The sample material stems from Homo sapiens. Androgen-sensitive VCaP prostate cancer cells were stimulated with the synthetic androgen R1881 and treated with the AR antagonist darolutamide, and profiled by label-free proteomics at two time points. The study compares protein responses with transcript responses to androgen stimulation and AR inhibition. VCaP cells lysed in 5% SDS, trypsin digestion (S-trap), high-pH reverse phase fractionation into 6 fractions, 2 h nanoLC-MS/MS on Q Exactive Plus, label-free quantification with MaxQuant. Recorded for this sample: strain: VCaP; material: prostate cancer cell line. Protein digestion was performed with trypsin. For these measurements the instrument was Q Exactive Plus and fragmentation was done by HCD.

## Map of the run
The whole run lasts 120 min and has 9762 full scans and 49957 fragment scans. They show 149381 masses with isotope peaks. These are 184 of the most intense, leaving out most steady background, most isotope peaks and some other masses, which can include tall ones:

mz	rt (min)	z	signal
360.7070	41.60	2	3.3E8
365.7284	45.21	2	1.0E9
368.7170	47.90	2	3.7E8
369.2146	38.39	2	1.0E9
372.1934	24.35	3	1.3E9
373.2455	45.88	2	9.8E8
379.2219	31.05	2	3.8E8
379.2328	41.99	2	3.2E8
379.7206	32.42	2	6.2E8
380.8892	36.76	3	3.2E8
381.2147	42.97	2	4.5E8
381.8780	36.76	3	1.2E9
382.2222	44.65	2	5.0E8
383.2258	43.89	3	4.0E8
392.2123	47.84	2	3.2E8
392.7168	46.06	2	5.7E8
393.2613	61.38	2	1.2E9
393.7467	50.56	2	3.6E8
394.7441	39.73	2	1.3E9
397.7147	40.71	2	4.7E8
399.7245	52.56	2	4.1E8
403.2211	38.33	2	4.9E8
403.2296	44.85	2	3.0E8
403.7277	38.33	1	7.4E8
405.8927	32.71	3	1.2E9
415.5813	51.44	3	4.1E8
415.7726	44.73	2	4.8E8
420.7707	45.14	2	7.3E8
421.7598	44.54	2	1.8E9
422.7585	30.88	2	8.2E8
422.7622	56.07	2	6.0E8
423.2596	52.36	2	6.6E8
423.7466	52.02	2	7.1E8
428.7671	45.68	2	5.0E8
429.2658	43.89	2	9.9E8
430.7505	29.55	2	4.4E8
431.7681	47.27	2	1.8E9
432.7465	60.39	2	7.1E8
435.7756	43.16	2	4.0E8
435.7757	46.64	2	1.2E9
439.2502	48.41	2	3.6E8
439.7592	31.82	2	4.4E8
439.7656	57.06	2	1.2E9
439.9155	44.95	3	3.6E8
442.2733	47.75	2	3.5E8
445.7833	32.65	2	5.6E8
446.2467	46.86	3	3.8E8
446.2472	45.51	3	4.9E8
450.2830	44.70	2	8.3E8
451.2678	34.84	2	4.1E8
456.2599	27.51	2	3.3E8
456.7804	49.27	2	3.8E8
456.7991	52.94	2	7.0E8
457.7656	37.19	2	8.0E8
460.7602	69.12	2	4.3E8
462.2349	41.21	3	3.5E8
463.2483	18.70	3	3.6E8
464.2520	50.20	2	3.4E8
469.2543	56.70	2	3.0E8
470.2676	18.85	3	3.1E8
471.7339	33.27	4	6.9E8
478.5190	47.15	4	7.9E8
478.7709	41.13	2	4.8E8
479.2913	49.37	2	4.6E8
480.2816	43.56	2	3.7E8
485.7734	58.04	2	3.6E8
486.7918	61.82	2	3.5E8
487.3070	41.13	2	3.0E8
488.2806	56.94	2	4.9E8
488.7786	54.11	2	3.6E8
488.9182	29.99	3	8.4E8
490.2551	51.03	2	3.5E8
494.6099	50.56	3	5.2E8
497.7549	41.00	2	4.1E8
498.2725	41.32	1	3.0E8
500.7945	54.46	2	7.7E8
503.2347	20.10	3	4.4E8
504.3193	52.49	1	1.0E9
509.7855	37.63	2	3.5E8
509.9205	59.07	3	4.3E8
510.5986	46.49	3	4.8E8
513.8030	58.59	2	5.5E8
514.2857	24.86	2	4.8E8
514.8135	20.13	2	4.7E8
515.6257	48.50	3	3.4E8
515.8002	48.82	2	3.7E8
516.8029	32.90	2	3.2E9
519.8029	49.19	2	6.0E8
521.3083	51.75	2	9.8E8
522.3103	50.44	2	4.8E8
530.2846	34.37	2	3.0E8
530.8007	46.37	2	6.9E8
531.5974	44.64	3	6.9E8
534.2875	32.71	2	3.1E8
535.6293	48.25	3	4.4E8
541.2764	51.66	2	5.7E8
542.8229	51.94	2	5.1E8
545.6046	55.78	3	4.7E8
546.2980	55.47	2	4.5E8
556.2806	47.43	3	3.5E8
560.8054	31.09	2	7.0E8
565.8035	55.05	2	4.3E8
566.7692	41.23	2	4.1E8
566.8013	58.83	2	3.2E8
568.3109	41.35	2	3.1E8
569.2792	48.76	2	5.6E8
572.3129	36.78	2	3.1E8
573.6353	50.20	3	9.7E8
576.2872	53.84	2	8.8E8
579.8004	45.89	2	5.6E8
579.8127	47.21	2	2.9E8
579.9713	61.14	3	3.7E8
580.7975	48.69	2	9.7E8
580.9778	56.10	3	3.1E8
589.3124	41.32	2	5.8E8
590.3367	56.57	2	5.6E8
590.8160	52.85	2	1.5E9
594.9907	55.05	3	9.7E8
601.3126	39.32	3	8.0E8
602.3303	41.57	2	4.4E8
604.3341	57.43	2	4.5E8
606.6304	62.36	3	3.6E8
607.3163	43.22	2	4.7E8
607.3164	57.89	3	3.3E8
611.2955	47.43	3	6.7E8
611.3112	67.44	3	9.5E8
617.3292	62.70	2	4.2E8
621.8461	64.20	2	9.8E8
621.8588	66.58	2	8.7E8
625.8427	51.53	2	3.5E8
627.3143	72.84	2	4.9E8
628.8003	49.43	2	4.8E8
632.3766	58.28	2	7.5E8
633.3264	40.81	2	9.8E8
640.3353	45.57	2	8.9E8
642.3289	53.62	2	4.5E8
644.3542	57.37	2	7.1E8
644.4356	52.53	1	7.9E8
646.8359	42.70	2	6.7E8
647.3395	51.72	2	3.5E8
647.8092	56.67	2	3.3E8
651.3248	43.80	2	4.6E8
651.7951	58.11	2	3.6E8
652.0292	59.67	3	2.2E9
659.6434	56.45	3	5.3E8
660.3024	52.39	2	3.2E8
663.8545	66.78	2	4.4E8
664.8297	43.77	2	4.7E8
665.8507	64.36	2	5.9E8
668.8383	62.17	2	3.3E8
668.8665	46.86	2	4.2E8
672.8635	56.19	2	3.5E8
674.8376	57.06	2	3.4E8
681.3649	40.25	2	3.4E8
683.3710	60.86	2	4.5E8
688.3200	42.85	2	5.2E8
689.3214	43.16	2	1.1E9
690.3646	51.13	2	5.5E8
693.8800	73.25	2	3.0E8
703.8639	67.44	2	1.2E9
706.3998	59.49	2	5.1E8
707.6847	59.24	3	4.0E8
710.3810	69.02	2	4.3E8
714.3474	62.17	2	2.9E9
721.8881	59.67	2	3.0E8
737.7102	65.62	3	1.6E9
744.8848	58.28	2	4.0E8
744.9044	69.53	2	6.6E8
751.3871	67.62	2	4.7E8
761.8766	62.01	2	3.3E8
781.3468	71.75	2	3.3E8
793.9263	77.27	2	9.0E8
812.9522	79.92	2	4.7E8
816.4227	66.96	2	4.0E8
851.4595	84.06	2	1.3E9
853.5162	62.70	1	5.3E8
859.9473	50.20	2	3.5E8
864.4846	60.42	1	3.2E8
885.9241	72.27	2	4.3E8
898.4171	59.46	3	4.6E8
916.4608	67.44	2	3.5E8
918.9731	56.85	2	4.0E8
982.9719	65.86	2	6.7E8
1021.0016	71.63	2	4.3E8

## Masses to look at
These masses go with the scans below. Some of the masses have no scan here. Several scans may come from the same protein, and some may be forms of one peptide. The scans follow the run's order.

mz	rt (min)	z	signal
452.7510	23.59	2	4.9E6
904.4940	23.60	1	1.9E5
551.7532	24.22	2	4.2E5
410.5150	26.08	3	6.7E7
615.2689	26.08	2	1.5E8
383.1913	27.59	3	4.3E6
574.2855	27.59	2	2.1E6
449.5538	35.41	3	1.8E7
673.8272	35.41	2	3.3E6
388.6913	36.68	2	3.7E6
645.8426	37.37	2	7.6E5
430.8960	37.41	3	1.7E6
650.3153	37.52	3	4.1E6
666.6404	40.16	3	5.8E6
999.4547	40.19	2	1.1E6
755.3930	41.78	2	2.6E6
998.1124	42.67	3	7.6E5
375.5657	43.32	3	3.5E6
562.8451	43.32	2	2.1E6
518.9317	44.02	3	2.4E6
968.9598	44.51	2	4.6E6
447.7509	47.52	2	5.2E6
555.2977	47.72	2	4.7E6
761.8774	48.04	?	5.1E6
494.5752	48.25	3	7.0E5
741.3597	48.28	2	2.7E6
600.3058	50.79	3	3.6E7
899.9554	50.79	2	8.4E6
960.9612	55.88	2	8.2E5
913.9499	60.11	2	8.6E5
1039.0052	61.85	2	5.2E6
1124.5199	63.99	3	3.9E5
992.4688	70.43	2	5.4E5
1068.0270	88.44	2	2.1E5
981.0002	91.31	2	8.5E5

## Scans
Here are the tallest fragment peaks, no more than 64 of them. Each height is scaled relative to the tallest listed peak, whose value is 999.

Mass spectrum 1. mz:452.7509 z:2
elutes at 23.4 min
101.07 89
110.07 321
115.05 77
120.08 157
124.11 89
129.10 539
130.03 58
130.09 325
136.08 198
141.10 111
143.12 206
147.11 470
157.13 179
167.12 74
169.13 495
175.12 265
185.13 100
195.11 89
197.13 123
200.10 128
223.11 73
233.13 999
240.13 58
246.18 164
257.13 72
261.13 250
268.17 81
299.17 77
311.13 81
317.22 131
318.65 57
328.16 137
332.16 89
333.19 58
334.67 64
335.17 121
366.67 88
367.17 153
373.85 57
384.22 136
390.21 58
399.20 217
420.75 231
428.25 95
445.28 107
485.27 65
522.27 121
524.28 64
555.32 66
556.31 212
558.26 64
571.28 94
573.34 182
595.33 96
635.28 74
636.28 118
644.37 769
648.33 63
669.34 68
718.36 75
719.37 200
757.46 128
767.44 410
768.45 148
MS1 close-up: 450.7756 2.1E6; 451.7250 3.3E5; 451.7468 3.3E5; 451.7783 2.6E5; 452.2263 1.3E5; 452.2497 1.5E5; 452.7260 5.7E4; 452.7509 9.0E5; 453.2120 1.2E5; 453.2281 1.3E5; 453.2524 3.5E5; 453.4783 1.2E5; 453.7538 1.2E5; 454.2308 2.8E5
Peptide: M(ox)LAQQAVK 99%
Protein: Dolichyl-diphosphooligosaccharide--protein glycosyltransferase subunit 2 (RPN2, P04844)
Peaks accounted for: 101.07 imm Q; 129.10 y_1-H2O; 130.09 y_1-NH3; 147.11 y_1; 197.13 b_2-CH4SO; 233.13 a_2; 246.18 y_2; 261.13 b_2; 268.17 b_3-CH4SO; 299.17 int. QAV; 317.22 y_3; 328.16 int. AQQ; 332.16 b_3; 399.20 int. AQQA; 420.75 precursor-CH4SO++; 428.25 y_4-NH3; 445.28 y_4; 524.28 b_5-CH4SO; 556.31 y_5-NH3; 573.34 y_5; 644.37 y_6; 757.46 y_7

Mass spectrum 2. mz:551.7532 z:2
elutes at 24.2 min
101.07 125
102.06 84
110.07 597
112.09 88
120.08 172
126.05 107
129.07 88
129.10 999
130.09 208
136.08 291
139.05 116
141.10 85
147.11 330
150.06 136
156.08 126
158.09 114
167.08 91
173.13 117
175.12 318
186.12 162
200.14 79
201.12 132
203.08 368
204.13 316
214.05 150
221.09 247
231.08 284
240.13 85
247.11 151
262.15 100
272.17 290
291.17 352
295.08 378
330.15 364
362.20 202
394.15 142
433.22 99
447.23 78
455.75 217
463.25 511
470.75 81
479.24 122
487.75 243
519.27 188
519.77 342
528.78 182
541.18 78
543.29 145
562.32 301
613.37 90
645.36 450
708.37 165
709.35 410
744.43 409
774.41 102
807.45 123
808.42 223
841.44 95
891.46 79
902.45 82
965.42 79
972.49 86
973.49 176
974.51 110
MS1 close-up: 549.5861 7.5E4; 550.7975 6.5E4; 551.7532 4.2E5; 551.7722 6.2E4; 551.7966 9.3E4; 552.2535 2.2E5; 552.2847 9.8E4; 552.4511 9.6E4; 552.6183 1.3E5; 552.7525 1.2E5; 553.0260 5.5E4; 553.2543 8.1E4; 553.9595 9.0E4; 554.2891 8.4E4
Peptide: M(diox)MVM(ox)VTASGK 50% or MM(diox)VM(ox)VTASGK 40%
Protein: ER membrane protein complex subunit 1 (EMC1, Q8N766)
Fragments explained for the leading candidate: 129.10 y_1-H2O; 130.09 y_1-NH3; 147.11 y_1; 186.12 y_2-H2O; 204.13 y_2; 291.17 y_3; 295.08 b_2; 362.20 y_4; 394.15 b_3; 463.25 y_5; 541.18 b_4; 562.32 y_6; 645.36 y_7-CH4SO; 709.35 y_7; 744.43 y_8-CH4SO; 808.42 y_8

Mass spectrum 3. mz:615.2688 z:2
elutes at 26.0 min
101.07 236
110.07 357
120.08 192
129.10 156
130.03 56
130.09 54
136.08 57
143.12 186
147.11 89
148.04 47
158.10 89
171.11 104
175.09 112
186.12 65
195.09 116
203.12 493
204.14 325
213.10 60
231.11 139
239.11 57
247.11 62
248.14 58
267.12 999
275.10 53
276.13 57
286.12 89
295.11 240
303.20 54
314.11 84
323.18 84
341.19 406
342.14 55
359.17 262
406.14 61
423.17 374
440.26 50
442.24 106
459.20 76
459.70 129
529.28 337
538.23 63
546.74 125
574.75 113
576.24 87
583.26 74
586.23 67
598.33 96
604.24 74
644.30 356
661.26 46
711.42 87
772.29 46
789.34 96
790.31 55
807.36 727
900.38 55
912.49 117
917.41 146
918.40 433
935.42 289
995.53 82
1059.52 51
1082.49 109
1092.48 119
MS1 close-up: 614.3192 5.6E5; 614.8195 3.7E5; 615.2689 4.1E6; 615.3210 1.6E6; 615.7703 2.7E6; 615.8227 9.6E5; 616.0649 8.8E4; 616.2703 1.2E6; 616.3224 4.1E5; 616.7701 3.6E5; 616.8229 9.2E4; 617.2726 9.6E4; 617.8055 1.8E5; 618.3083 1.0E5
Peptide: M(ox)FQYDSTHGK 99%
Protein: Glyceraldehyde-3-phosphate dehydrogenase (GAPDH, P04406)
Peaks accounted for: 101.07 imm Q; 110.07 imm H; 120.08 imm F; 129.10 y_1-H2O; 130.09 y_1-NH3; 136.08 imm Y; 147.11 y_1; 186.12 y_2-H2O; 195.09 int. HG; 204.14 y_2; 231.11 b_2-CH4SO; 239.11 int. TH; 248.14 int. FQ-CO; 267.12 a_2; 276.13 int. FQ; 295.11 b_2; 323.18 y_3-H2O; 341.19 y_3; 359.17 b_3-CH4SO; 406.14 b_3-NH3; 423.17 b_3; 442.24 y_4; 459.20 y_8-H2O++; 459.70 y_8-NH3++; 529.28 y_5; 586.23 b_4; 644.30 y_6; 807.36 y_7; 917.41 y_8-H2O; 918.40 y_8-NH3; 935.42 y_8; 1082.49 y_9

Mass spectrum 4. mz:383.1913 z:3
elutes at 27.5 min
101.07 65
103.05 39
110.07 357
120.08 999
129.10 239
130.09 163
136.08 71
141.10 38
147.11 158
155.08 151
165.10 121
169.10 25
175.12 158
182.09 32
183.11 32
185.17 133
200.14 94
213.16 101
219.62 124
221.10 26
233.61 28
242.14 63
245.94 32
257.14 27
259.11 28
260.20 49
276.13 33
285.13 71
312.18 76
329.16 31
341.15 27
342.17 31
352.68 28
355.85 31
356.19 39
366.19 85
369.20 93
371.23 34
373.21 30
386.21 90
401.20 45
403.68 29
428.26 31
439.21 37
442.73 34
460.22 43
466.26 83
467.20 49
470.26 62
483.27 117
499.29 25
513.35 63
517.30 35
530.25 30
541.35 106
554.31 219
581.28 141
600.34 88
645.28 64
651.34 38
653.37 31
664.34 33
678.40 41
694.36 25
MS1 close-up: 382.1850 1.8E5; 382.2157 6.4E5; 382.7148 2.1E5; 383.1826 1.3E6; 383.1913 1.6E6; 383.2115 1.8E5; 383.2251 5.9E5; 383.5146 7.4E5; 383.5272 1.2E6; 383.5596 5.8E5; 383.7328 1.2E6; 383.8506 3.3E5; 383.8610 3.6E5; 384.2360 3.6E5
Peptide: QAFHM(ox)EQLK 99%
Protein: SWI/SNF complex subunit SMARCC2 (SMARCC2, Q8TAQ2)
Peaks accounted for: 101.07 a_1; 110.07 imm H; 120.08 imm F; 129.10 y_1-H2O; 130.09 y_1-NH3; 147.11 y_1; 182.09 b_2-H2O; 233.61 b_4-H2O++; 260.20 y_2; 329.16 b_3-H2O; 369.20 y_6-CH4SO++; 371.23 y_3-NH3; 401.20 y_6++; 467.20 b_4-NH3; 499.29 y_4-H2O; 517.30 y_4; 600.34 y_5-CH4SO; 664.34 y_5
Probable second peptide in the scan: IVAPPGGR (2+), giving 175.12 y_1; 213.16 b_2; 386.21 y_4; 483.27 y_5; 554.31 y_6; 653.37 y_7

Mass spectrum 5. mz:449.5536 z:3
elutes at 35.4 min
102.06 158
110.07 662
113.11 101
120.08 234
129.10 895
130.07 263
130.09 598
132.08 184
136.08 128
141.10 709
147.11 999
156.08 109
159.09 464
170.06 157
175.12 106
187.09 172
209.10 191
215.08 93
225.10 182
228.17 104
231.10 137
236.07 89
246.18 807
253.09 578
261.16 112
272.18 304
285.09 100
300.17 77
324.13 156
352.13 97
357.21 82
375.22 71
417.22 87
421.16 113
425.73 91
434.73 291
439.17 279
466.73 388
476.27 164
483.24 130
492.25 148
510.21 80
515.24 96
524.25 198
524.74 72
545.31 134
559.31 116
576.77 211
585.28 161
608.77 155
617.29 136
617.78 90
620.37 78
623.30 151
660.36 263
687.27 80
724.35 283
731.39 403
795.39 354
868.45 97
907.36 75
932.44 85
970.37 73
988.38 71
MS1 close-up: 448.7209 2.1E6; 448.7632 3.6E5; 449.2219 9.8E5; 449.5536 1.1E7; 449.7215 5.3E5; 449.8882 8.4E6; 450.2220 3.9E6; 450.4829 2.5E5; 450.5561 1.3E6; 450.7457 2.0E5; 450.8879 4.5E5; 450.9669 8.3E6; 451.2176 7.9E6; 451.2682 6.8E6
Peptide: LWDHATM(ox)TEVK 99%
Protein: Serine-threonine kinase receptor-associated protein (STRAP, Q9Y3F4)
Peaks accounted for: 102.06 imm E; 110.07 imm H; 129.10 y_1-H2O; 130.09 y_1-NH3; 147.11 y_1; 159.09 imm W; 209.10 int. HA; 225.10 int. DH-CO; 228.17 y_2-H2O; 231.10 int. TE; 246.18 y_2; 253.09 int. DH; 272.18 a_2; 300.17 b_2; 324.13 int. DHA; 357.21 y_3-H2O; 375.22 y_3; 434.73 y_8-CH4SO++; 439.17 int. WDH; 466.73 y_8++; 476.27 y_4; 510.21 int. WDHA; 515.24 y_9-H2O++; 524.25 y_9++; 559.31 y_5-CH4SO; 585.28 y_10-CH4SO++; 608.77 y_10-NH3++; 617.29 y_10++; 623.30 b_5; 660.36 y_6-CH4SO; 724.35 b_6; 731.39 y_7-CH4SO; 795.39 y_7; 868.45 y_8-CH4SO; 932.44 y_8

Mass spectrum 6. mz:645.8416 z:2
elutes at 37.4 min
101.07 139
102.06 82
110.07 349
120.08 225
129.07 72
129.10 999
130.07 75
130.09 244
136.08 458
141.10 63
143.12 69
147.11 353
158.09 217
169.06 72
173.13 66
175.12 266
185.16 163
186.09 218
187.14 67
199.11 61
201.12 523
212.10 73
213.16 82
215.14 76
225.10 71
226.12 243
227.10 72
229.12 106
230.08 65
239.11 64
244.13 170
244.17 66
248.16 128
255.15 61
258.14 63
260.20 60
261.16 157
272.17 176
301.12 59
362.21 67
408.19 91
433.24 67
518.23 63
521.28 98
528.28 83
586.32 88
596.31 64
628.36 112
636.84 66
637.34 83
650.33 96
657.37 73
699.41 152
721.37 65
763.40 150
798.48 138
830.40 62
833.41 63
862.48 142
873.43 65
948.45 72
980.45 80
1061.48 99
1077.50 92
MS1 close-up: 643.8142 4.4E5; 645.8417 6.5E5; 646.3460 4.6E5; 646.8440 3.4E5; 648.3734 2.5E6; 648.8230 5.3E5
Peptide: NADKVLELM(ox)NK 99%
Protein: Nuclear pore complex protein Nup93 (NUP93, Q8N1F7)
Peaks accounted for: 102.06 imm E; 129.10 y_1-H2O; 130.09 y_1-NH3; 147.11 y_1; 158.09 a_2; 169.06 b_2-NH3; 186.09 b_2; 244.13 y_2-NH3; 261.16 y_2; 301.12 b_3; 408.19 y_3; 433.24 b_8-H2O++; 521.28 y_4; 528.28 b_5; 586.32 y_5-CH4SO; 636.84 precursor-H2O++; 637.34 precursor-H2O++ isotope; 650.33 y_5; 699.41 y_6-CH4SO; 763.40 y_6; 798.48 y_7-CH4SO; 862.48 y_7

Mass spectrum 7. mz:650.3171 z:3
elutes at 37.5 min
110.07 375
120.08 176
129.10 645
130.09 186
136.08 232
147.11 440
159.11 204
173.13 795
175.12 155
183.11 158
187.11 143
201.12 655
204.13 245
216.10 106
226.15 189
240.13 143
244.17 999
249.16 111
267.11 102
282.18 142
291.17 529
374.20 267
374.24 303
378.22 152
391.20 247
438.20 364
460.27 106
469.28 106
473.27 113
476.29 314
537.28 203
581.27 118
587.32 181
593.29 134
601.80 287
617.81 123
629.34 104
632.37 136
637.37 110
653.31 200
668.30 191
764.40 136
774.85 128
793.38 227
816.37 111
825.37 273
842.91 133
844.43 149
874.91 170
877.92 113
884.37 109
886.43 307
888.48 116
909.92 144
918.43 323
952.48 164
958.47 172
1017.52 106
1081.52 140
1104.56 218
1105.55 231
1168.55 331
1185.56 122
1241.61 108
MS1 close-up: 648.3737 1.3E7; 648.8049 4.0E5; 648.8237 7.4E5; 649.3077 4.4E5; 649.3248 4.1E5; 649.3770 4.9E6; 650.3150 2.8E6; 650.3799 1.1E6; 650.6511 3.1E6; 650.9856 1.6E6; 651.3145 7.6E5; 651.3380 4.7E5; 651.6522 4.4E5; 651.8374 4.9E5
Peptide: ISVTNEHSESTLNVM(ox)SGK 99%
Protein: Phosphatidylinositol 4-kinase alpha (PI4KA, P42356)
Peaks accounted for: 110.07 imm H; 129.10 y_1-H2O; 130.09 y_1-NH3; 147.11 y_1; 173.13 a_2; 183.11 b_2-H2O; 187.11 y_2-NH3; 201.12 b_2; 204.13 y_2; 216.10 int. TN; 267.11 int. EH; 282.18 b_3-H2O; 291.17 y_3; 374.20 y_4-CH4SO; 391.20 b_7++; 438.20 y_4; 473.27 y_5-CH4SO; 537.28 y_5; 587.32 y_6-CH4SO; 653.31 y_12++; 764.40 y_7; 774.85 y_14++; 816.37 y_15-H2O++; 842.91 y_16-CH4SO++; 874.91 y_16++; 886.43 y_17-CH4SO++; 888.48 y_9-CH4SO; 918.43 y_17++; 952.48 y_9; 1017.52 y_10-CH4SO; 1081.52 y_10; 1104.56 y_11-CH4SO; 1105.55 y_11-CH4SO isotope; 1168.55 y_11; 1241.61 y_12-CH4SO

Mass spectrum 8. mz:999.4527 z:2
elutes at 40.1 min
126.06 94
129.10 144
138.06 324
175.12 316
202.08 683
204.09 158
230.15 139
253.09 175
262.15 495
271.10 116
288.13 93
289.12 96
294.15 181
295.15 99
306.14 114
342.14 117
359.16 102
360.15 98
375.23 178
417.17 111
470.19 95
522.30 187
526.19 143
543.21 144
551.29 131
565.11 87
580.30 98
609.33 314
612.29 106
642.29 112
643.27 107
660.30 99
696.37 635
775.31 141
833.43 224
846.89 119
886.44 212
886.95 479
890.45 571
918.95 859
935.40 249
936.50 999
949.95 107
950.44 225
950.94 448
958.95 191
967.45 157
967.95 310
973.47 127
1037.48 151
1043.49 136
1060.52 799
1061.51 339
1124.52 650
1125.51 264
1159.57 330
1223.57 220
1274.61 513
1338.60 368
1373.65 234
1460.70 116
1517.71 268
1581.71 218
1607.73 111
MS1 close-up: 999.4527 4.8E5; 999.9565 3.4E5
Peptide: NSSQGSVDVSM(ox)GHSSFISR 99%
Protein: Forkhead box protein K2 (FOXK2, Q01167)
Peaks accounted for: 175.12 y_1; 202.08 b_2; 262.15 y_2; 271.10 b_3-H2O; 289.12 b_3; 359.16 int. GSVD; 360.15 int. SSQG; 375.23 y_3; 417.17 b_4; 522.30 y_4; 543.21 b_6-H2O; 609.33 y_5; 612.29 y_11++; 642.29 b_7-H2O; 643.27 b_7-NH3; 660.30 b_7; 696.37 y_6; 775.31 b_8; 833.43 y_7; 846.89 y_16-NH3++; 890.45 y_8; 967.45 precursor-CH4SO++; 967.95 precursor-CH4SO++ isotope; 1037.48 y_9; 1060.52 y_10-CH4SO; 1124.52 y_10; 1223.57 y_11; 1274.61 y_12-CH4SO; 1338.60 y_12; 1460.70 y_14-CH4SO; 1581.71 y_15

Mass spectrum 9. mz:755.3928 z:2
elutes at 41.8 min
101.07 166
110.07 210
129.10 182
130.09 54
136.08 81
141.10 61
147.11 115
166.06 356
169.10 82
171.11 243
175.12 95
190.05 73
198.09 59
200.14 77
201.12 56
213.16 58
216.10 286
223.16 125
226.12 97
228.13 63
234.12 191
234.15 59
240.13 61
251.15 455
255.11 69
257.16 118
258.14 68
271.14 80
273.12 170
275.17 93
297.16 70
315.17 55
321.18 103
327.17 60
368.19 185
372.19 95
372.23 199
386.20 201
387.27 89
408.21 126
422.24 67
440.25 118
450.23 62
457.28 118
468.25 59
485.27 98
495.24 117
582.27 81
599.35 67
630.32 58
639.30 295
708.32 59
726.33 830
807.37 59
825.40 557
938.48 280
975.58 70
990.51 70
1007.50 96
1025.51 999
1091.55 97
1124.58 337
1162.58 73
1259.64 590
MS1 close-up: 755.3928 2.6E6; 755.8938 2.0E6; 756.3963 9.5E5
Peptide: LGSQVSLVSGSSSSSK 99%
Protein: Protein KIBRA (WWC1, Q8IX03)
Peaks accounted for: 101.07 imm Q; 129.10 y_1-H2O; 130.09 y_1-NH3; 147.11 y_1; 171.11 b_2; 198.09 int. SQ-H2O; 200.14 int. QV-CO; 201.12 int. SL; 213.16 int. LV; 216.10 int. SQ; 228.13 int. QV; 234.15 y_2; 240.13 b_3-H2O; 255.11 int. GSQ-H2O; 258.14 b_3; 273.12 int. GSQ; 297.16 int. SQV-H2O; 315.17 int. SQV; 321.18 y_3; 368.19 b_4-H2O; 372.19 int. GSQV; 386.20 b_4; 408.21 y_4; 457.28 a_5; 468.25 b_5-NH3; 485.27 b_5; 495.24 y_5; 582.27 y_6; 639.30 y_7; 708.32 y_8-H2O; 726.33 y_8; 825.40 y_9; 938.48 y_10; 1007.50 y_11-H2O; 1025.51 y_11; 1124.58 y_12

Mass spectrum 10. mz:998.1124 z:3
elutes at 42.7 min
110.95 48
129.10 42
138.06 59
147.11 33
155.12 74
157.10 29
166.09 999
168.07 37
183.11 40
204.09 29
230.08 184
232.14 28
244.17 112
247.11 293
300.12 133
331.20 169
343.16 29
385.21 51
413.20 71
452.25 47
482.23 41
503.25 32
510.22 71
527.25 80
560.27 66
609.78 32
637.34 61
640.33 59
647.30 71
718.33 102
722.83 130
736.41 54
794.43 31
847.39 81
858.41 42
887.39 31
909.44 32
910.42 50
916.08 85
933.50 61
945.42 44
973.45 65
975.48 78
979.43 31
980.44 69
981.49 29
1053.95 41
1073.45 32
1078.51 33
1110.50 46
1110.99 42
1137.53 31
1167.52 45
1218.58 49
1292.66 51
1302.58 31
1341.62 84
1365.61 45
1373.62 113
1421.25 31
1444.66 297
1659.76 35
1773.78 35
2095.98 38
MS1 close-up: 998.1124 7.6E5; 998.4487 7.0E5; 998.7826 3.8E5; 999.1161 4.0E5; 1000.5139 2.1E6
Peptide: VM(ox)PSDLNLM(ox)ADNSQPENEKEASGGDSPK 99%
Protein: Forkhead box protein K2 (FOXK2, Q01167)
Peaks accounted for: 129.10 y_1-H2O; 147.11 y_1; 157.10 y_3-H2O++; 183.11 b_2-CH4SO; 244.17 y_2; 247.11 b_2; 300.12 int. PSD; 331.20 y_3; 343.16 int. DLN; 413.20 int. PSDL; 482.23 b_5-CH4SO; 503.25 y_5; 527.25 int. PSDLN; 560.27 y_6; 609.78 y_12++; 640.33 int. PSDLNL; 647.30 y_7; 718.33 y_8; 722.83 y_14++; 847.39 y_9; 887.39 y_17++; 916.08 y_26+++; 975.48 y_10; 980.44 y_19++; 1053.95 y_20++; 1110.50 y_21++; 1167.52 y_22++; 1218.58 y_12; 1341.62 y_26-CH4SO++; 1373.62 y_26++; 1444.66 y_14; 1659.76 y_16; 1773.78 y_17

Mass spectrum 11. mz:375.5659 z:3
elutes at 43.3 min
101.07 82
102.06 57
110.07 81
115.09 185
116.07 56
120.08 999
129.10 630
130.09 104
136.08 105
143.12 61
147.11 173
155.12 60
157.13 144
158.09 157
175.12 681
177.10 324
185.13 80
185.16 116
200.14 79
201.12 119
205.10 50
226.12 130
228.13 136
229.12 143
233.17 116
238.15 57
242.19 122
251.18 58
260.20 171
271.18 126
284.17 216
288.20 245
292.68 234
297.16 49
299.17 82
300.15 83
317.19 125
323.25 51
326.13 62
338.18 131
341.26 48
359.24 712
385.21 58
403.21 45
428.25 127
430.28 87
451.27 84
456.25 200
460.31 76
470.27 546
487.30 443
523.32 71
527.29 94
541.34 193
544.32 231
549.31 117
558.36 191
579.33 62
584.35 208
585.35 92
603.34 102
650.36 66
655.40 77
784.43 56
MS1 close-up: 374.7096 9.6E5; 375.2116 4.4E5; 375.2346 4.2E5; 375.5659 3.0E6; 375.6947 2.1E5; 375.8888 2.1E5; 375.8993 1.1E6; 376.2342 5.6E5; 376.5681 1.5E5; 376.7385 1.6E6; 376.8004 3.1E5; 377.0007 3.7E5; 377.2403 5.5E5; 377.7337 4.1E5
Peptide: LKVEAPQALR 98%
Protein: Adenosine kinase (ADK, P55263)
Peaks accounted for: 101.07 imm Q; 102.06 imm E; 158.09 y_1-NH3; 175.12 y_1; 242.19 b_2; 284.17 y_5-NH3++; 288.20 y_2; 292.68 y_5++; 297.16 int. APQ; 300.15 int. VEA; 323.25 b_3-H2O; 341.26 b_3; 359.24 y_3; 428.25 int. KVEA; 470.27 y_4-NH3; 487.30 y_4; 523.32 b_5-H2O; 541.34 b_5; 584.35 y_5; 655.40 y_6; 784.43 y_7

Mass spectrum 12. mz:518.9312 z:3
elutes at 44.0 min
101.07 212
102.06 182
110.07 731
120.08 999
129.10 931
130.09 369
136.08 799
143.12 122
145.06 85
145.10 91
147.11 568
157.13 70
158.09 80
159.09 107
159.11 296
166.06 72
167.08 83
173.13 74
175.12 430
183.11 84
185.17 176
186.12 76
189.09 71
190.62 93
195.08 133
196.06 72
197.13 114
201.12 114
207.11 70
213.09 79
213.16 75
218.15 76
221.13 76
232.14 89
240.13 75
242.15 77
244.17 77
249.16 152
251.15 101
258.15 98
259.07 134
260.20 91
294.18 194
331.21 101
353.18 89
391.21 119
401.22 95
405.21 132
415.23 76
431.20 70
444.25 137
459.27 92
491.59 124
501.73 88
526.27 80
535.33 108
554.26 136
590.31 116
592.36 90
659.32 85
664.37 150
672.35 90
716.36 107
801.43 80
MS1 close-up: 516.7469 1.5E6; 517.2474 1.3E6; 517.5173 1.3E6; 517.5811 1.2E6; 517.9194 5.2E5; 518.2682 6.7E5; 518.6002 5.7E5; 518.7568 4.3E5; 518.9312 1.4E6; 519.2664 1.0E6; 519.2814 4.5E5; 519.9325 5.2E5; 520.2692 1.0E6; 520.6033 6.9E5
Peptide: EM(ox)VHLQHELQFK 99%
Protein: Protein KIBRA (WWC1, Q8IX03)
Peaks accounted for: 101.07 imm Q; 102.06 a_1; 110.07 imm H; 120.08 imm F; 129.10 y_1-H2O; 130.09 y_1-NH3; 147.11 y_1; 213.09 b_2-CH4SO; 259.07 b_2-H2O; 294.18 y_2; 401.22 y_6++; 405.21 y_3-NH3; 501.73 b_8-H2O++; 535.33 y_4; 590.31 y_9++; 664.37 y_5; 801.43 y_6

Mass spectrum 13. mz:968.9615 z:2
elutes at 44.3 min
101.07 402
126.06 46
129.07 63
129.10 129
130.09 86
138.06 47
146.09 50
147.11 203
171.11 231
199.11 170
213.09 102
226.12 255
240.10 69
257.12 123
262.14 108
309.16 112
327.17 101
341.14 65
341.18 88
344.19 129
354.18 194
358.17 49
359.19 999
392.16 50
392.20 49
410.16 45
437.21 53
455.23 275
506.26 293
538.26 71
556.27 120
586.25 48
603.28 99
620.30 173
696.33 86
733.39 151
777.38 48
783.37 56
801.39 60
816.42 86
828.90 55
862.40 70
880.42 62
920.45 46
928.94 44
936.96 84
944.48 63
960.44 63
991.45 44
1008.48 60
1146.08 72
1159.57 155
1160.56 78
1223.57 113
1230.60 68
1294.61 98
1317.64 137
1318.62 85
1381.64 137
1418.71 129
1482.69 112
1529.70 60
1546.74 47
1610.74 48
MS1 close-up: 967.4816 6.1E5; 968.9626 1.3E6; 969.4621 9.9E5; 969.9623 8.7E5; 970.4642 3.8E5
Peptide: TPQQTSASQQM(ox)LNFPDK 99%
Protein: SWI/SNF complex subunit SMARCC2 (SMARCC2, Q8TAQ2)
Peaks accounted for: 101.07 imm Q; 129.10 y_1-H2O; 130.09 y_1-NH3; 147.11 y_1; 171.11 a_2; 199.11 b_2; 213.09 int. PD; 226.12 int. PQ; 257.12 int. QQ; 262.14 y_2; 309.16 b_3-H2O; 327.17 b_3; 341.18 y_3-H2O; 354.18 int. PQQ; 358.17 int. QQT; 359.19 y_3; 437.21 b_4-H2O; 455.23 b_4; 506.26 y_4; 538.26 b_5-H2O; 556.27 b_5; 603.28 y_5-NH3; 620.30 y_5; 696.33 b_7-H2O; 733.39 y_6; 783.37 b_8-H2O; 880.42 y_7; 936.96 precursor-CH4SO++; 944.48 y_8-CH4SO; 960.44 precursor-NH3++; 991.45 y_8-NH3; 1008.48 y_8; 1159.57 y_10-CH4SO; 1223.57 y_10; 1294.61 y_11; 1317.64 y_12-CH4SO; 1381.64 y_12; 1482.69 y_13; 1546.74 y_14-CH4SO; 1610.74 y_14

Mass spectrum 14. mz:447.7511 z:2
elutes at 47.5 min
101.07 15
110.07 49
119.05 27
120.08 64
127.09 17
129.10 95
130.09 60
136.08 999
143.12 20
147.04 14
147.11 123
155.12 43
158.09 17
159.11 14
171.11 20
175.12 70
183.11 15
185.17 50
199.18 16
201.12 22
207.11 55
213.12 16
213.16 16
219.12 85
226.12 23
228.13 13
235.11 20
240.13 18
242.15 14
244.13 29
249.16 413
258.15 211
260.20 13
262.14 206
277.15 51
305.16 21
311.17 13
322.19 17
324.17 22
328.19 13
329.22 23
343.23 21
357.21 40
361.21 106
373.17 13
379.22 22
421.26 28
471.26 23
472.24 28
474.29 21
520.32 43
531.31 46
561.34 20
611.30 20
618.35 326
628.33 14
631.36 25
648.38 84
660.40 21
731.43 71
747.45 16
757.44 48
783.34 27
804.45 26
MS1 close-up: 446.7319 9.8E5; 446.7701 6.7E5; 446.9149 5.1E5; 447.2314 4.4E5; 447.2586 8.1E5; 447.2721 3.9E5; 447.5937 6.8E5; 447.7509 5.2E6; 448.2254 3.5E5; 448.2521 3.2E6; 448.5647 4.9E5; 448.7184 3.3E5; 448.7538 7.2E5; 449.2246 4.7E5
Peptide: YLSGLVDK 99%
Protein: Phosphatidylinositol 4-kinase alpha (PI4KA, P42356)
Peaks accounted for: 129.10 y_1-H2O; 130.09 y_1-NH3; 136.08 imm Y; 143.12 int. GL-CO; 147.11 y_1; 171.11 int. GL; 183.11 int. LS-H2O; 185.17 int. LV-CO; 201.12 int. LS; 213.16 int. LV; 240.13 int. LSG-H2O; 244.13 y_2-H2O; 249.16 a_2; 258.15 int. LSG; 262.14 y_2; 277.15 b_2; 328.19 int. LVD; 357.21 y_7-H2O++; 361.21 y_3; 474.29 y_4; 531.31 y_5; 618.35 y_6; 731.43 y_7

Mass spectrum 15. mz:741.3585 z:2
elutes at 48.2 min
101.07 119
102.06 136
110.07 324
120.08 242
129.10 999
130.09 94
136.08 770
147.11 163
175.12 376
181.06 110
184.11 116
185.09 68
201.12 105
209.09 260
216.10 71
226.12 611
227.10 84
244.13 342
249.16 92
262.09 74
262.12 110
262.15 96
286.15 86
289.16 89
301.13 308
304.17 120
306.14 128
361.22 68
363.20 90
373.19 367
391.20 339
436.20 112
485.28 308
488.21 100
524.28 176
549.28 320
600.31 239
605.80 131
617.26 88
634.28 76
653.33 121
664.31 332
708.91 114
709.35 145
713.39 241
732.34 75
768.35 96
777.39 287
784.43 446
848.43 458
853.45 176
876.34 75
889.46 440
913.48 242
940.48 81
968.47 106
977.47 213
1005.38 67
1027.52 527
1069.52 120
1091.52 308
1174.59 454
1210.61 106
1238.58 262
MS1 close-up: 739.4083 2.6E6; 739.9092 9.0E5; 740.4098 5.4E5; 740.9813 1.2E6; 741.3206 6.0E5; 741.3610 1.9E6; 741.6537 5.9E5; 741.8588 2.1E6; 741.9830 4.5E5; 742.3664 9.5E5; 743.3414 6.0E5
Peptide: DKFNEALDIM(ox)NR 99%
Protein: Tuftelin-interacting protein 11 (TFIP11, Q9UBB9)
Peaks accounted for: 102.06 imm E; 120.08 imm F; 175.12 y_1; 226.12 b_2-H2O; 227.10 b_2-NH3; 244.13 b_2; 289.16 y_2; 363.20 a_3; 373.19 b_3-H2O; 391.20 b_3; 436.20 y_3; 485.28 y_4-CH4SO; 488.21 b_4-NH3; 549.28 y_4; 600.31 y_5-CH4SO; 617.26 b_5-NH3; 664.31 y_5; 709.35 precursor-CH4SO++; 713.39 y_6-CH4SO; 777.39 y_6; 784.43 y_7-CH4SO; 848.43 y_7; 913.48 y_8-CH4SO; 977.47 y_8; 1027.52 y_9-CH4SO; 1091.52 y_9; 1174.59 y_10-CH4SO; 1238.58 y_10

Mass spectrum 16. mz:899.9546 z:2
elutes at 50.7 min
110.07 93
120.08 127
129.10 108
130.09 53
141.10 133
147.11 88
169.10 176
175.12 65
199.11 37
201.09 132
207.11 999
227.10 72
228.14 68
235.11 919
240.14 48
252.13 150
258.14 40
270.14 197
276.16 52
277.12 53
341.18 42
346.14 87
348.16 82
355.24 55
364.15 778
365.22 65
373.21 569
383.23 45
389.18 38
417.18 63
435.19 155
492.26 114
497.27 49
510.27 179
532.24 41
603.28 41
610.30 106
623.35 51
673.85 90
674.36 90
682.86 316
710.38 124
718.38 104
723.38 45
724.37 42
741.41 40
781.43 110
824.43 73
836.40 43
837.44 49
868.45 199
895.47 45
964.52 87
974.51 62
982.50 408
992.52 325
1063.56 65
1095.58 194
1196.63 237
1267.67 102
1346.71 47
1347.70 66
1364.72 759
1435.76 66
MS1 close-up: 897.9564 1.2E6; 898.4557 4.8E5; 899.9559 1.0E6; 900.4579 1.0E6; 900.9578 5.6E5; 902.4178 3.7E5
Peptide: SFEAPATINSASLHPEK 99%
Protein: Serine-threonine kinase receptor-associated protein (STRAP, Q9Y3F4)
Peaks accounted for: 110.07 imm H; 120.08 imm F; 129.10 y_1-H2O; 130.09 y_1-NH3; 141.10 int. AP-CO; 147.11 y_1; 169.10 int. AP; 199.11 int. PE-CO; 201.09 int. EA; 207.11 a_2; 227.10 int. PE; 228.14 int. IN; 235.11 b_2; 240.14 int. APA; 252.13 int. PAT-H2O; 258.14 y_2-H2O; 270.14 int. PAT; 276.16 y_2; 277.12 int. FE; 341.18 int. APAT; 346.14 b_3-H2O; 348.16 int. FEA; 364.15 b_3; 373.21 y_3; 383.23 int. PATI; 417.18 b_4-H2O; 435.19 b_4; 492.26 y_4-H2O; 497.27 int. PATIN; 510.27 y_4; 532.24 b_5; 603.28 b_6; 623.35 y_5; 673.85 y_13-H2O++; 674.36 y_13-NH3++; 682.86 y_13++; 710.38 y_6; 718.38 y_14++; 781.43 y_7; 868.45 y_8; 982.50 y_9; 1095.58 y_10; 1196.63 y_11; 1267.67 y_12; 1346.71 y_13-H2O; 1347.70 y_13-NH3; 1364.72 y_13; 1435.76 y_14

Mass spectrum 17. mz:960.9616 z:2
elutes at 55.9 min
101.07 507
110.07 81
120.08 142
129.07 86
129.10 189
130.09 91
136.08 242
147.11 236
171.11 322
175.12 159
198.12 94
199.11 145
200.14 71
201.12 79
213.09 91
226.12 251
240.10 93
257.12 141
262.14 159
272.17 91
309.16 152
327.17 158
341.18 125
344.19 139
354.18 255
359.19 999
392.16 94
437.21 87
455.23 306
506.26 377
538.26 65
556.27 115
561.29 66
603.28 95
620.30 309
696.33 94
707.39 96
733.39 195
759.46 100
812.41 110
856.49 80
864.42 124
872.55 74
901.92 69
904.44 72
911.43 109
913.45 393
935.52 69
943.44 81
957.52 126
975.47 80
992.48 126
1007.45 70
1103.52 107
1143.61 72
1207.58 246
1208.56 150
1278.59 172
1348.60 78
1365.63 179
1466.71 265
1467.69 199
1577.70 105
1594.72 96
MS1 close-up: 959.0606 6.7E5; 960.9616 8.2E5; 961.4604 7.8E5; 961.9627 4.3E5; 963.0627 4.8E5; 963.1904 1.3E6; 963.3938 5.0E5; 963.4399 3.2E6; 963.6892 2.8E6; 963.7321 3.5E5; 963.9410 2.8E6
Against scan 13, this peptide measures about 16.00 Da lighter. The peaks in common include scan 13's b_4, b_5, y_1, y_2, y_3, y_4, y_5 and y_6. Moved by the same mass: that scan's y_7 to 864.42, y_8 to 992.48, y_10 to 1207.58, y_12 to 1365.63, y_13 to 1466.71.
Peptide: TPQQTSASQQMLNFPDK 99%
Protein: SWI/SNF complex subunit SMARCC2 (SMARCC2, Q8TAQ2)
Peaks accounted for: 101.07 imm Q; 120.08 imm F; 129.10 y_1-H2O; 130.09 y_1-NH3; 147.11 y_1; 171.11 a_2; 198.12 int. PQ-CO; 199.11 b_2; 213.09 int. PD; 226.12 int. PQ; 257.12 int. QQ; 262.14 y_2; 309.16 b_3-H2O; 327.17 b_3; 341.18 y_3-H2O; 354.18 int. PQQ; 359.19 y_3; 437.21 b_4-H2O; 455.23 b_4; 506.26 y_4; 538.26 b_5-H2O; 556.27 b_5; 603.28 y_5-NH3; 620.30 y_5; 696.33 b_7-H2O; 733.39 y_6; 864.42 y_7; 901.92 y_16-NH3++; 911.43 b_9-H2O; 975.47 y_8-NH3; 992.48 y_8; 1103.52 y_9-NH3; 1207.58 y_10; 1365.63 y_12; 1466.71 y_13

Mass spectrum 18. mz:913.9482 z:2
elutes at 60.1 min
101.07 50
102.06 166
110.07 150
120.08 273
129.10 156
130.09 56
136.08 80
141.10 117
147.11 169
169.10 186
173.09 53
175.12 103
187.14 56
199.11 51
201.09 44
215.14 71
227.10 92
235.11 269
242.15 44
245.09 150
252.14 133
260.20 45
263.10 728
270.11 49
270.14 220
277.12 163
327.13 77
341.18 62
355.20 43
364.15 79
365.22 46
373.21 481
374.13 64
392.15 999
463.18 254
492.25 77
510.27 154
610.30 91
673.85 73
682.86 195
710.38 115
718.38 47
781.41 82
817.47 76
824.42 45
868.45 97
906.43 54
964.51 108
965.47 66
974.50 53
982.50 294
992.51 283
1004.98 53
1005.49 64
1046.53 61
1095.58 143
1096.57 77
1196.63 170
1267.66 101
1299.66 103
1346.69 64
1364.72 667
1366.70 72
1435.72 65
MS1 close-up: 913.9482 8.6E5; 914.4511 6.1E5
Relative to scan 16, this peptide measures about 27.99 Da heavier. Shared peaks include scan 16's y_8, y_9, y_10, y_11, y_12, y_13, y_13++ and y_14++. Shifted by that mass: scan 16's b_3 to 392.15, b_4 to 463.18.
Peptide: (fo)-SFEAPATINSASLHPEK 80% or S(fo)FEAPATINSASLHPEK 10%
Protein: Serine-threonine kinase receptor-associated protein (STRAP, Q9Y3F4)
Fragments explained for the leading candidate: 102.06 imm E; 110.07 imm H; 120.08 imm F; 129.10 y_1-H2O; 130.09 y_1-NH3; 141.10 int. AP-CO; 147.11 y_1; 169.10 int. AP; 173.09 int. AT; 187.14 int. TI-CO; 199.11 int. PE-CO; 201.09 int. EA; 215.14 int. TI; 227.10 int. PE; 235.11 a_2; 245.09 b_2-H2O; 252.14 int. PAT-H2O; 263.10 b_2; 270.14 int. PAT; 277.12 int. FE; 341.18 int. APAT; 355.20 y_3-H2O; 364.15 a_3; 373.21 y_3; 374.13 b_3-H2O; 392.15 b_3; 463.18 b_4; 492.25 y_4-H2O; 510.27 y_4; 673.85 y_13-H2O++; 682.86 y_13++; 710.38 y_6; 718.38 y_14++; 868.45 y_8; 965.47 y_9-NH3; 982.50 y_9; 1095.58 y_10; 1196.63 y_11; 1267.66 y_12; 1364.72 y_13

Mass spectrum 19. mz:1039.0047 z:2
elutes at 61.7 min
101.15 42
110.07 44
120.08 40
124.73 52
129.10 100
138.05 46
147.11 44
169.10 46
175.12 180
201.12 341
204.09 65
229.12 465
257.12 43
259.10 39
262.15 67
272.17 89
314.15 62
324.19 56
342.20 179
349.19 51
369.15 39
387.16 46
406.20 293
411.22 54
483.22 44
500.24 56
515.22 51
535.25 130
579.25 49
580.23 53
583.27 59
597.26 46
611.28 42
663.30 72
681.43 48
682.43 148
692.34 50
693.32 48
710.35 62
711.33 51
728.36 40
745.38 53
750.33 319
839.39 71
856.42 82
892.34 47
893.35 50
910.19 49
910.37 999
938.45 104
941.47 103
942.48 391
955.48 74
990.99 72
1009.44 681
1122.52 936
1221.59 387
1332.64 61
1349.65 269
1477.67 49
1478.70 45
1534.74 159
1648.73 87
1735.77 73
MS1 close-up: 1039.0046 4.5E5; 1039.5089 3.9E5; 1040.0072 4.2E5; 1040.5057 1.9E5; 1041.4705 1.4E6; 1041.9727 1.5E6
Peptide: DILSNGQQVLVC(cam)SQEGSSR 99%
Protein: ATP-dependent (S)-NAD(P)H-hydrate dehydratase (NAXD, Q8IW45)
Peaks accounted for: 175.12 y_1; 201.12 a_2; 229.12 b_2; 257.12 int. QQ; 259.10 int. SNG; 262.15 y_2; 314.15 int. GQQ; 324.19 b_3-H2O; 342.20 b_3; 349.19 y_3; 387.16 int. SNGQ; 406.20 y_4; 411.22 b_4-H2O; 535.25 y_5; 583.27 b_6-NH3; 663.30 y_6; 710.35 b_7-H2O; 711.33 b_7-NH3; 728.36 b_7; 750.33 y_7; 839.39 b_8-NH3; 856.42 b_8; 893.35 y_8-NH3; 910.37 y_8; 938.45 b_9-NH3; 955.48 b_9; 1009.44 y_9; 1122.52 y_10; 1221.59 y_11; 1332.64 y_12-NH3; 1349.65 y_12; 1534.74 y_14

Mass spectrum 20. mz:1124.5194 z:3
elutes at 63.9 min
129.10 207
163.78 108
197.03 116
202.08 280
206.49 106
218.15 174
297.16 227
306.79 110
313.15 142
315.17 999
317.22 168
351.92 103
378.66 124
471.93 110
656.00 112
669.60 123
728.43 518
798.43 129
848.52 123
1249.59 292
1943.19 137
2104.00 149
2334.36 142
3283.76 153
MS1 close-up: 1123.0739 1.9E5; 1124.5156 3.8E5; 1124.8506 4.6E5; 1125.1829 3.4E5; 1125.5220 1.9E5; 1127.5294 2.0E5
Peptide: NSLVSENEM(ox)M(ox)NEKLDQLDGSFDDPNTVVAK 60%
Protein: Protein Hook homolog 1 (HOOK1, Q9UJC3), if the peptide is right
Peaks accounted for: 129.10 y_1-H2O; 202.08 b_2; 218.15 y_2; 297.16 b_3-H2O; 313.15 int. PNT; 315.17 b_3; 317.22 y_3; 728.43 y_7

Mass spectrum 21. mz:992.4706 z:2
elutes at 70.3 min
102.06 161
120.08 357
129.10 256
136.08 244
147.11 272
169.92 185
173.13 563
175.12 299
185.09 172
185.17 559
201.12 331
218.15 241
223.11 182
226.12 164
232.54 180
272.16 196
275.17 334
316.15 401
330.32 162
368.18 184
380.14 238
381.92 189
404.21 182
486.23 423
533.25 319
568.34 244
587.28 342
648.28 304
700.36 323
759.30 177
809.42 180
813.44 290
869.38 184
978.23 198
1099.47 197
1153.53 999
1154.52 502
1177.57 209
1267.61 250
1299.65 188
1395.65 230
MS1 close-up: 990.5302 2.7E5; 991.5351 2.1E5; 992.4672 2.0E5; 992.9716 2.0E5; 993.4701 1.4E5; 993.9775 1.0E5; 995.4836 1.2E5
Peptide: TVDFTQDSNYLLTGGQD(-h2o)K 40%
Protein: Serine-threonine kinase receptor-associated protein (STRAP, Q9Y3F4), if the peptide is right
Peaks accounted for: 120.08 imm F; 129.10 y_1-H2O; 136.08 imm Y; 147.11 y_1; 173.13 a_2; 201.12 b_2; 226.12 y_2-H2O; 272.16 int. LTG; 316.15 b_3; 486.23 y_5; 587.28 y_6; 700.36 y_7; 813.44 y_8

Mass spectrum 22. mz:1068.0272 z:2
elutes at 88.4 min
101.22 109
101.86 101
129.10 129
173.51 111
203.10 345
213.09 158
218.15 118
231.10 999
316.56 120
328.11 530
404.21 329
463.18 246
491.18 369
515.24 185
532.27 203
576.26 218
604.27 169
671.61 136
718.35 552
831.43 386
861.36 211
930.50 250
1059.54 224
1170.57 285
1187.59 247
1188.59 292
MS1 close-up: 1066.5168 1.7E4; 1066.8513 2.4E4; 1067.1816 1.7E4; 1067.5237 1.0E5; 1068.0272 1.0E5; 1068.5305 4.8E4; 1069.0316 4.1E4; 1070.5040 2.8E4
Peptide: TELPDDYIQEVIWQGEAK selected as M+1 99%
Protein: Zinc finger protein 618 (ZNF618, Q5T7W0)
Peaks accounted for: 129.10 y_1-H2O; 203.10 a_2; 213.09 b_2-H2O; 218.15 y_2; 231.10 b_2; 328.11 int. PDD; 404.21 y_4; 491.18 int. PDDY; 515.24 y_5-NH3; 532.27 y_5; 718.35 y_6; 831.43 y_7; 930.50 y_8; 1059.54 y_9; 1170.57 y_10-NH3; 1187.59 y_10; 1188.59 y_10 isotope

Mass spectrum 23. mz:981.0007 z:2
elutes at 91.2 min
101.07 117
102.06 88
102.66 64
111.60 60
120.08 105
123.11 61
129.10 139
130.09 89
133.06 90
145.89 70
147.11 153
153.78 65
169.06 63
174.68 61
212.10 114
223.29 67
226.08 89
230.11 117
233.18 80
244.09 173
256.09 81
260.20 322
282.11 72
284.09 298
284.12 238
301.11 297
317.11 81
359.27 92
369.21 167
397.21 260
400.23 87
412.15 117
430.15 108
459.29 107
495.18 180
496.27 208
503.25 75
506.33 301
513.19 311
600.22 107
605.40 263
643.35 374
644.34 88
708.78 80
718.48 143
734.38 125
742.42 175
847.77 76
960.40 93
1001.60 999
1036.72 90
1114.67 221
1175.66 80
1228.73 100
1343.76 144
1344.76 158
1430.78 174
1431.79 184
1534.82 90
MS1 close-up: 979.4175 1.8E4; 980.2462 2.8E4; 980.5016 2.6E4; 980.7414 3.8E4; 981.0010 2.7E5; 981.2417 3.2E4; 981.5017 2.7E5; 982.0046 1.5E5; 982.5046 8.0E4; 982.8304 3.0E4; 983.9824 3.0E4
Peptide: EGDQTSN(deam)NIPADIVFVLK 95% or EGDQTSNN(deam)IPADIVFVLK 5%
Protein: DnaJ homolog subfamily B member 1 (DNAJB1, P25685)
Fragments explained for the leading candidate: 101.07 imm Q; 102.06 a_1; 120.08 imm F; 129.10 y_1-H2O; 130.09 y_1-NH3; 147.11 y_1; 169.06 b_2-H2O; 212.10 int. QT-H2O; 230.11 int. QT; 244.09 int. DQ; 260.20 y_2; 284.09 b_3-H2O; 284.12 int. PAD; 301.11 int. GDQ; 317.11 int. SN(deam)N; 359.27 y_3; 397.21 int. IPAD; 412.15 b_4-H2O; 430.15 b_4; 459.29 int. IVFV; 496.27 int. PADIV; 506.33 y_4; 513.19 b_5-H2O; 600.22 b_6-H2O; 605.40 y_5; 643.35 int. PADIVF; 718.48 y_6; 960.40 b_9; 1001.60 y_9; 1114.67 y_10; 1228.73 y_11; 1343.76 y_12; 1344.76 y_12 isotope; 1430.78 y_13; 1431.79 y_13 isotope

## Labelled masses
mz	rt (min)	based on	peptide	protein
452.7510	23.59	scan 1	M(ox)LAQQAVK	RPN2
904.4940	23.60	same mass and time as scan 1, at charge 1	M(ox)LAQQAVK	RPN2
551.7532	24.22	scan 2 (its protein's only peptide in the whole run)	M(diox)MVM(ox)VTASGK (site uncertain)	EMC1 (rests on one peptide)
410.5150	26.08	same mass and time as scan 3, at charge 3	M(ox)FQYDSTHGK	GAPDH
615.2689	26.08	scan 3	M(ox)FQYDSTHGK	GAPDH
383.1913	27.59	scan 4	QAFHM(ox)EQLK	SMARCC2
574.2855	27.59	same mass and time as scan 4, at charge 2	QAFHM(ox)EQLK	SMARCC2
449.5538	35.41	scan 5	LWDHATM(ox)TEVK	STRAP
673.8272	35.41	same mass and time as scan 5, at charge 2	LWDHATM(ox)TEVK	STRAP
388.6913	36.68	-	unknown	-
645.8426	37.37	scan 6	NADKVLELM(ox)NK	NUP93
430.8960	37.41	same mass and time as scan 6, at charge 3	NADKVLELM(ox)NK	NUP93
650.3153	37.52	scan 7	ISVTNEHSESTLNVM(ox)SGK	PI4KA
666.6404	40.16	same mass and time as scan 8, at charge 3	NSSQGSVDVSM(ox)GHSSFISR	FOXK2
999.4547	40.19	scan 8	NSSQGSVDVSM(ox)GHSSFISR	FOXK2
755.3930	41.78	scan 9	LGSQVSLVSGSSSSSK	WWC1
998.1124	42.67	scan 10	VM(ox)PSDLNLM(ox)ADNSQPENEKEASGGDSPK	FOXK2
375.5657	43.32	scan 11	LKVEAPQALR	ADK
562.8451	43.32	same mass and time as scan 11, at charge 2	LKVEAPQALR	ADK
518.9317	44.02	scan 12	EM(ox)VHLQHELQFK	WWC1
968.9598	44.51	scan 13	TPQQTSASQQM(ox)LNFPDK	SMARCC2
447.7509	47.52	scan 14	YLSGLVDK	PI4KA
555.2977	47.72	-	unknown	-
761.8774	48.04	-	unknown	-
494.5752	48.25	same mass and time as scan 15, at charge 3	DKFNEALDIM(ox)NR	TFIP11
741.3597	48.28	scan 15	DKFNEALDIM(ox)NR	TFIP11
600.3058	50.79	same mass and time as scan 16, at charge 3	SFEAPATINSASLHPEK	STRAP
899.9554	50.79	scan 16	SFEAPATINSASLHPEK	STRAP
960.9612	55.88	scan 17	TPQQTSASQQMLNFPDK	SMARCC2
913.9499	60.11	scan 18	(fo)-SFEAPATINSASLHPEK (site uncertain)	STRAP
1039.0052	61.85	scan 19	DILSNGQQVLVC(cam)SQEGSSR	NAXD
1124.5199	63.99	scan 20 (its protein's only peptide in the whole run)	NSLVSENEM(ox)M(ox)NEKLDQLDGSFDDPNTVVAK (uncertain)	HOOK1, if the peptide is right (rests on one peptide)
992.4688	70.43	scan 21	TVDFTQDSNYLLTGGQD(-h2o)K (only a guess)	STRAP, if the peptide is right
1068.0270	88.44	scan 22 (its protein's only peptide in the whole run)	TELPDDYIQEVIWQGEAK selected as M+1	ZNF618 (rests on one peptide)
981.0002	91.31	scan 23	EGDQTSN(deam)NIPADIVFVLK (site uncertain)	DNAJB1

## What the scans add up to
- Scans 4, 13 and 17: 2 peptides of SWI/SNF complex subunit SMARCC2 (SMARCC2, Q8TAQ2). These scans cover residues 548-564 and 932-940 of its 1214 residues.
- Scans 5, 16 and 18: 2 peptides of Serine-threonine kinase receptor-associated protein (STRAP, Q9Y3F4). These scans cover residues 168-178 and 219-235 of its 350 residues. Scan 21 may belong here too.
- Scans 7 and 14: 2 peptides of Phosphatidylinositol 4-kinase alpha (PI4KA, P42356). These scans cover residues 538-555 and 989-996 of its 2102 residues.
- Scans 8 and 10: 2 peptides of Forkhead box protein K2 (FOXK2, Q01167). These scans cover residues 59-77 and 227-254 of its 660 residues.
- Scans 9 and 12: 2 peptides of Protein KIBRA (WWC1, Q8IX03). These scans cover residues 139-154 and 177-188 of its 1113 residues.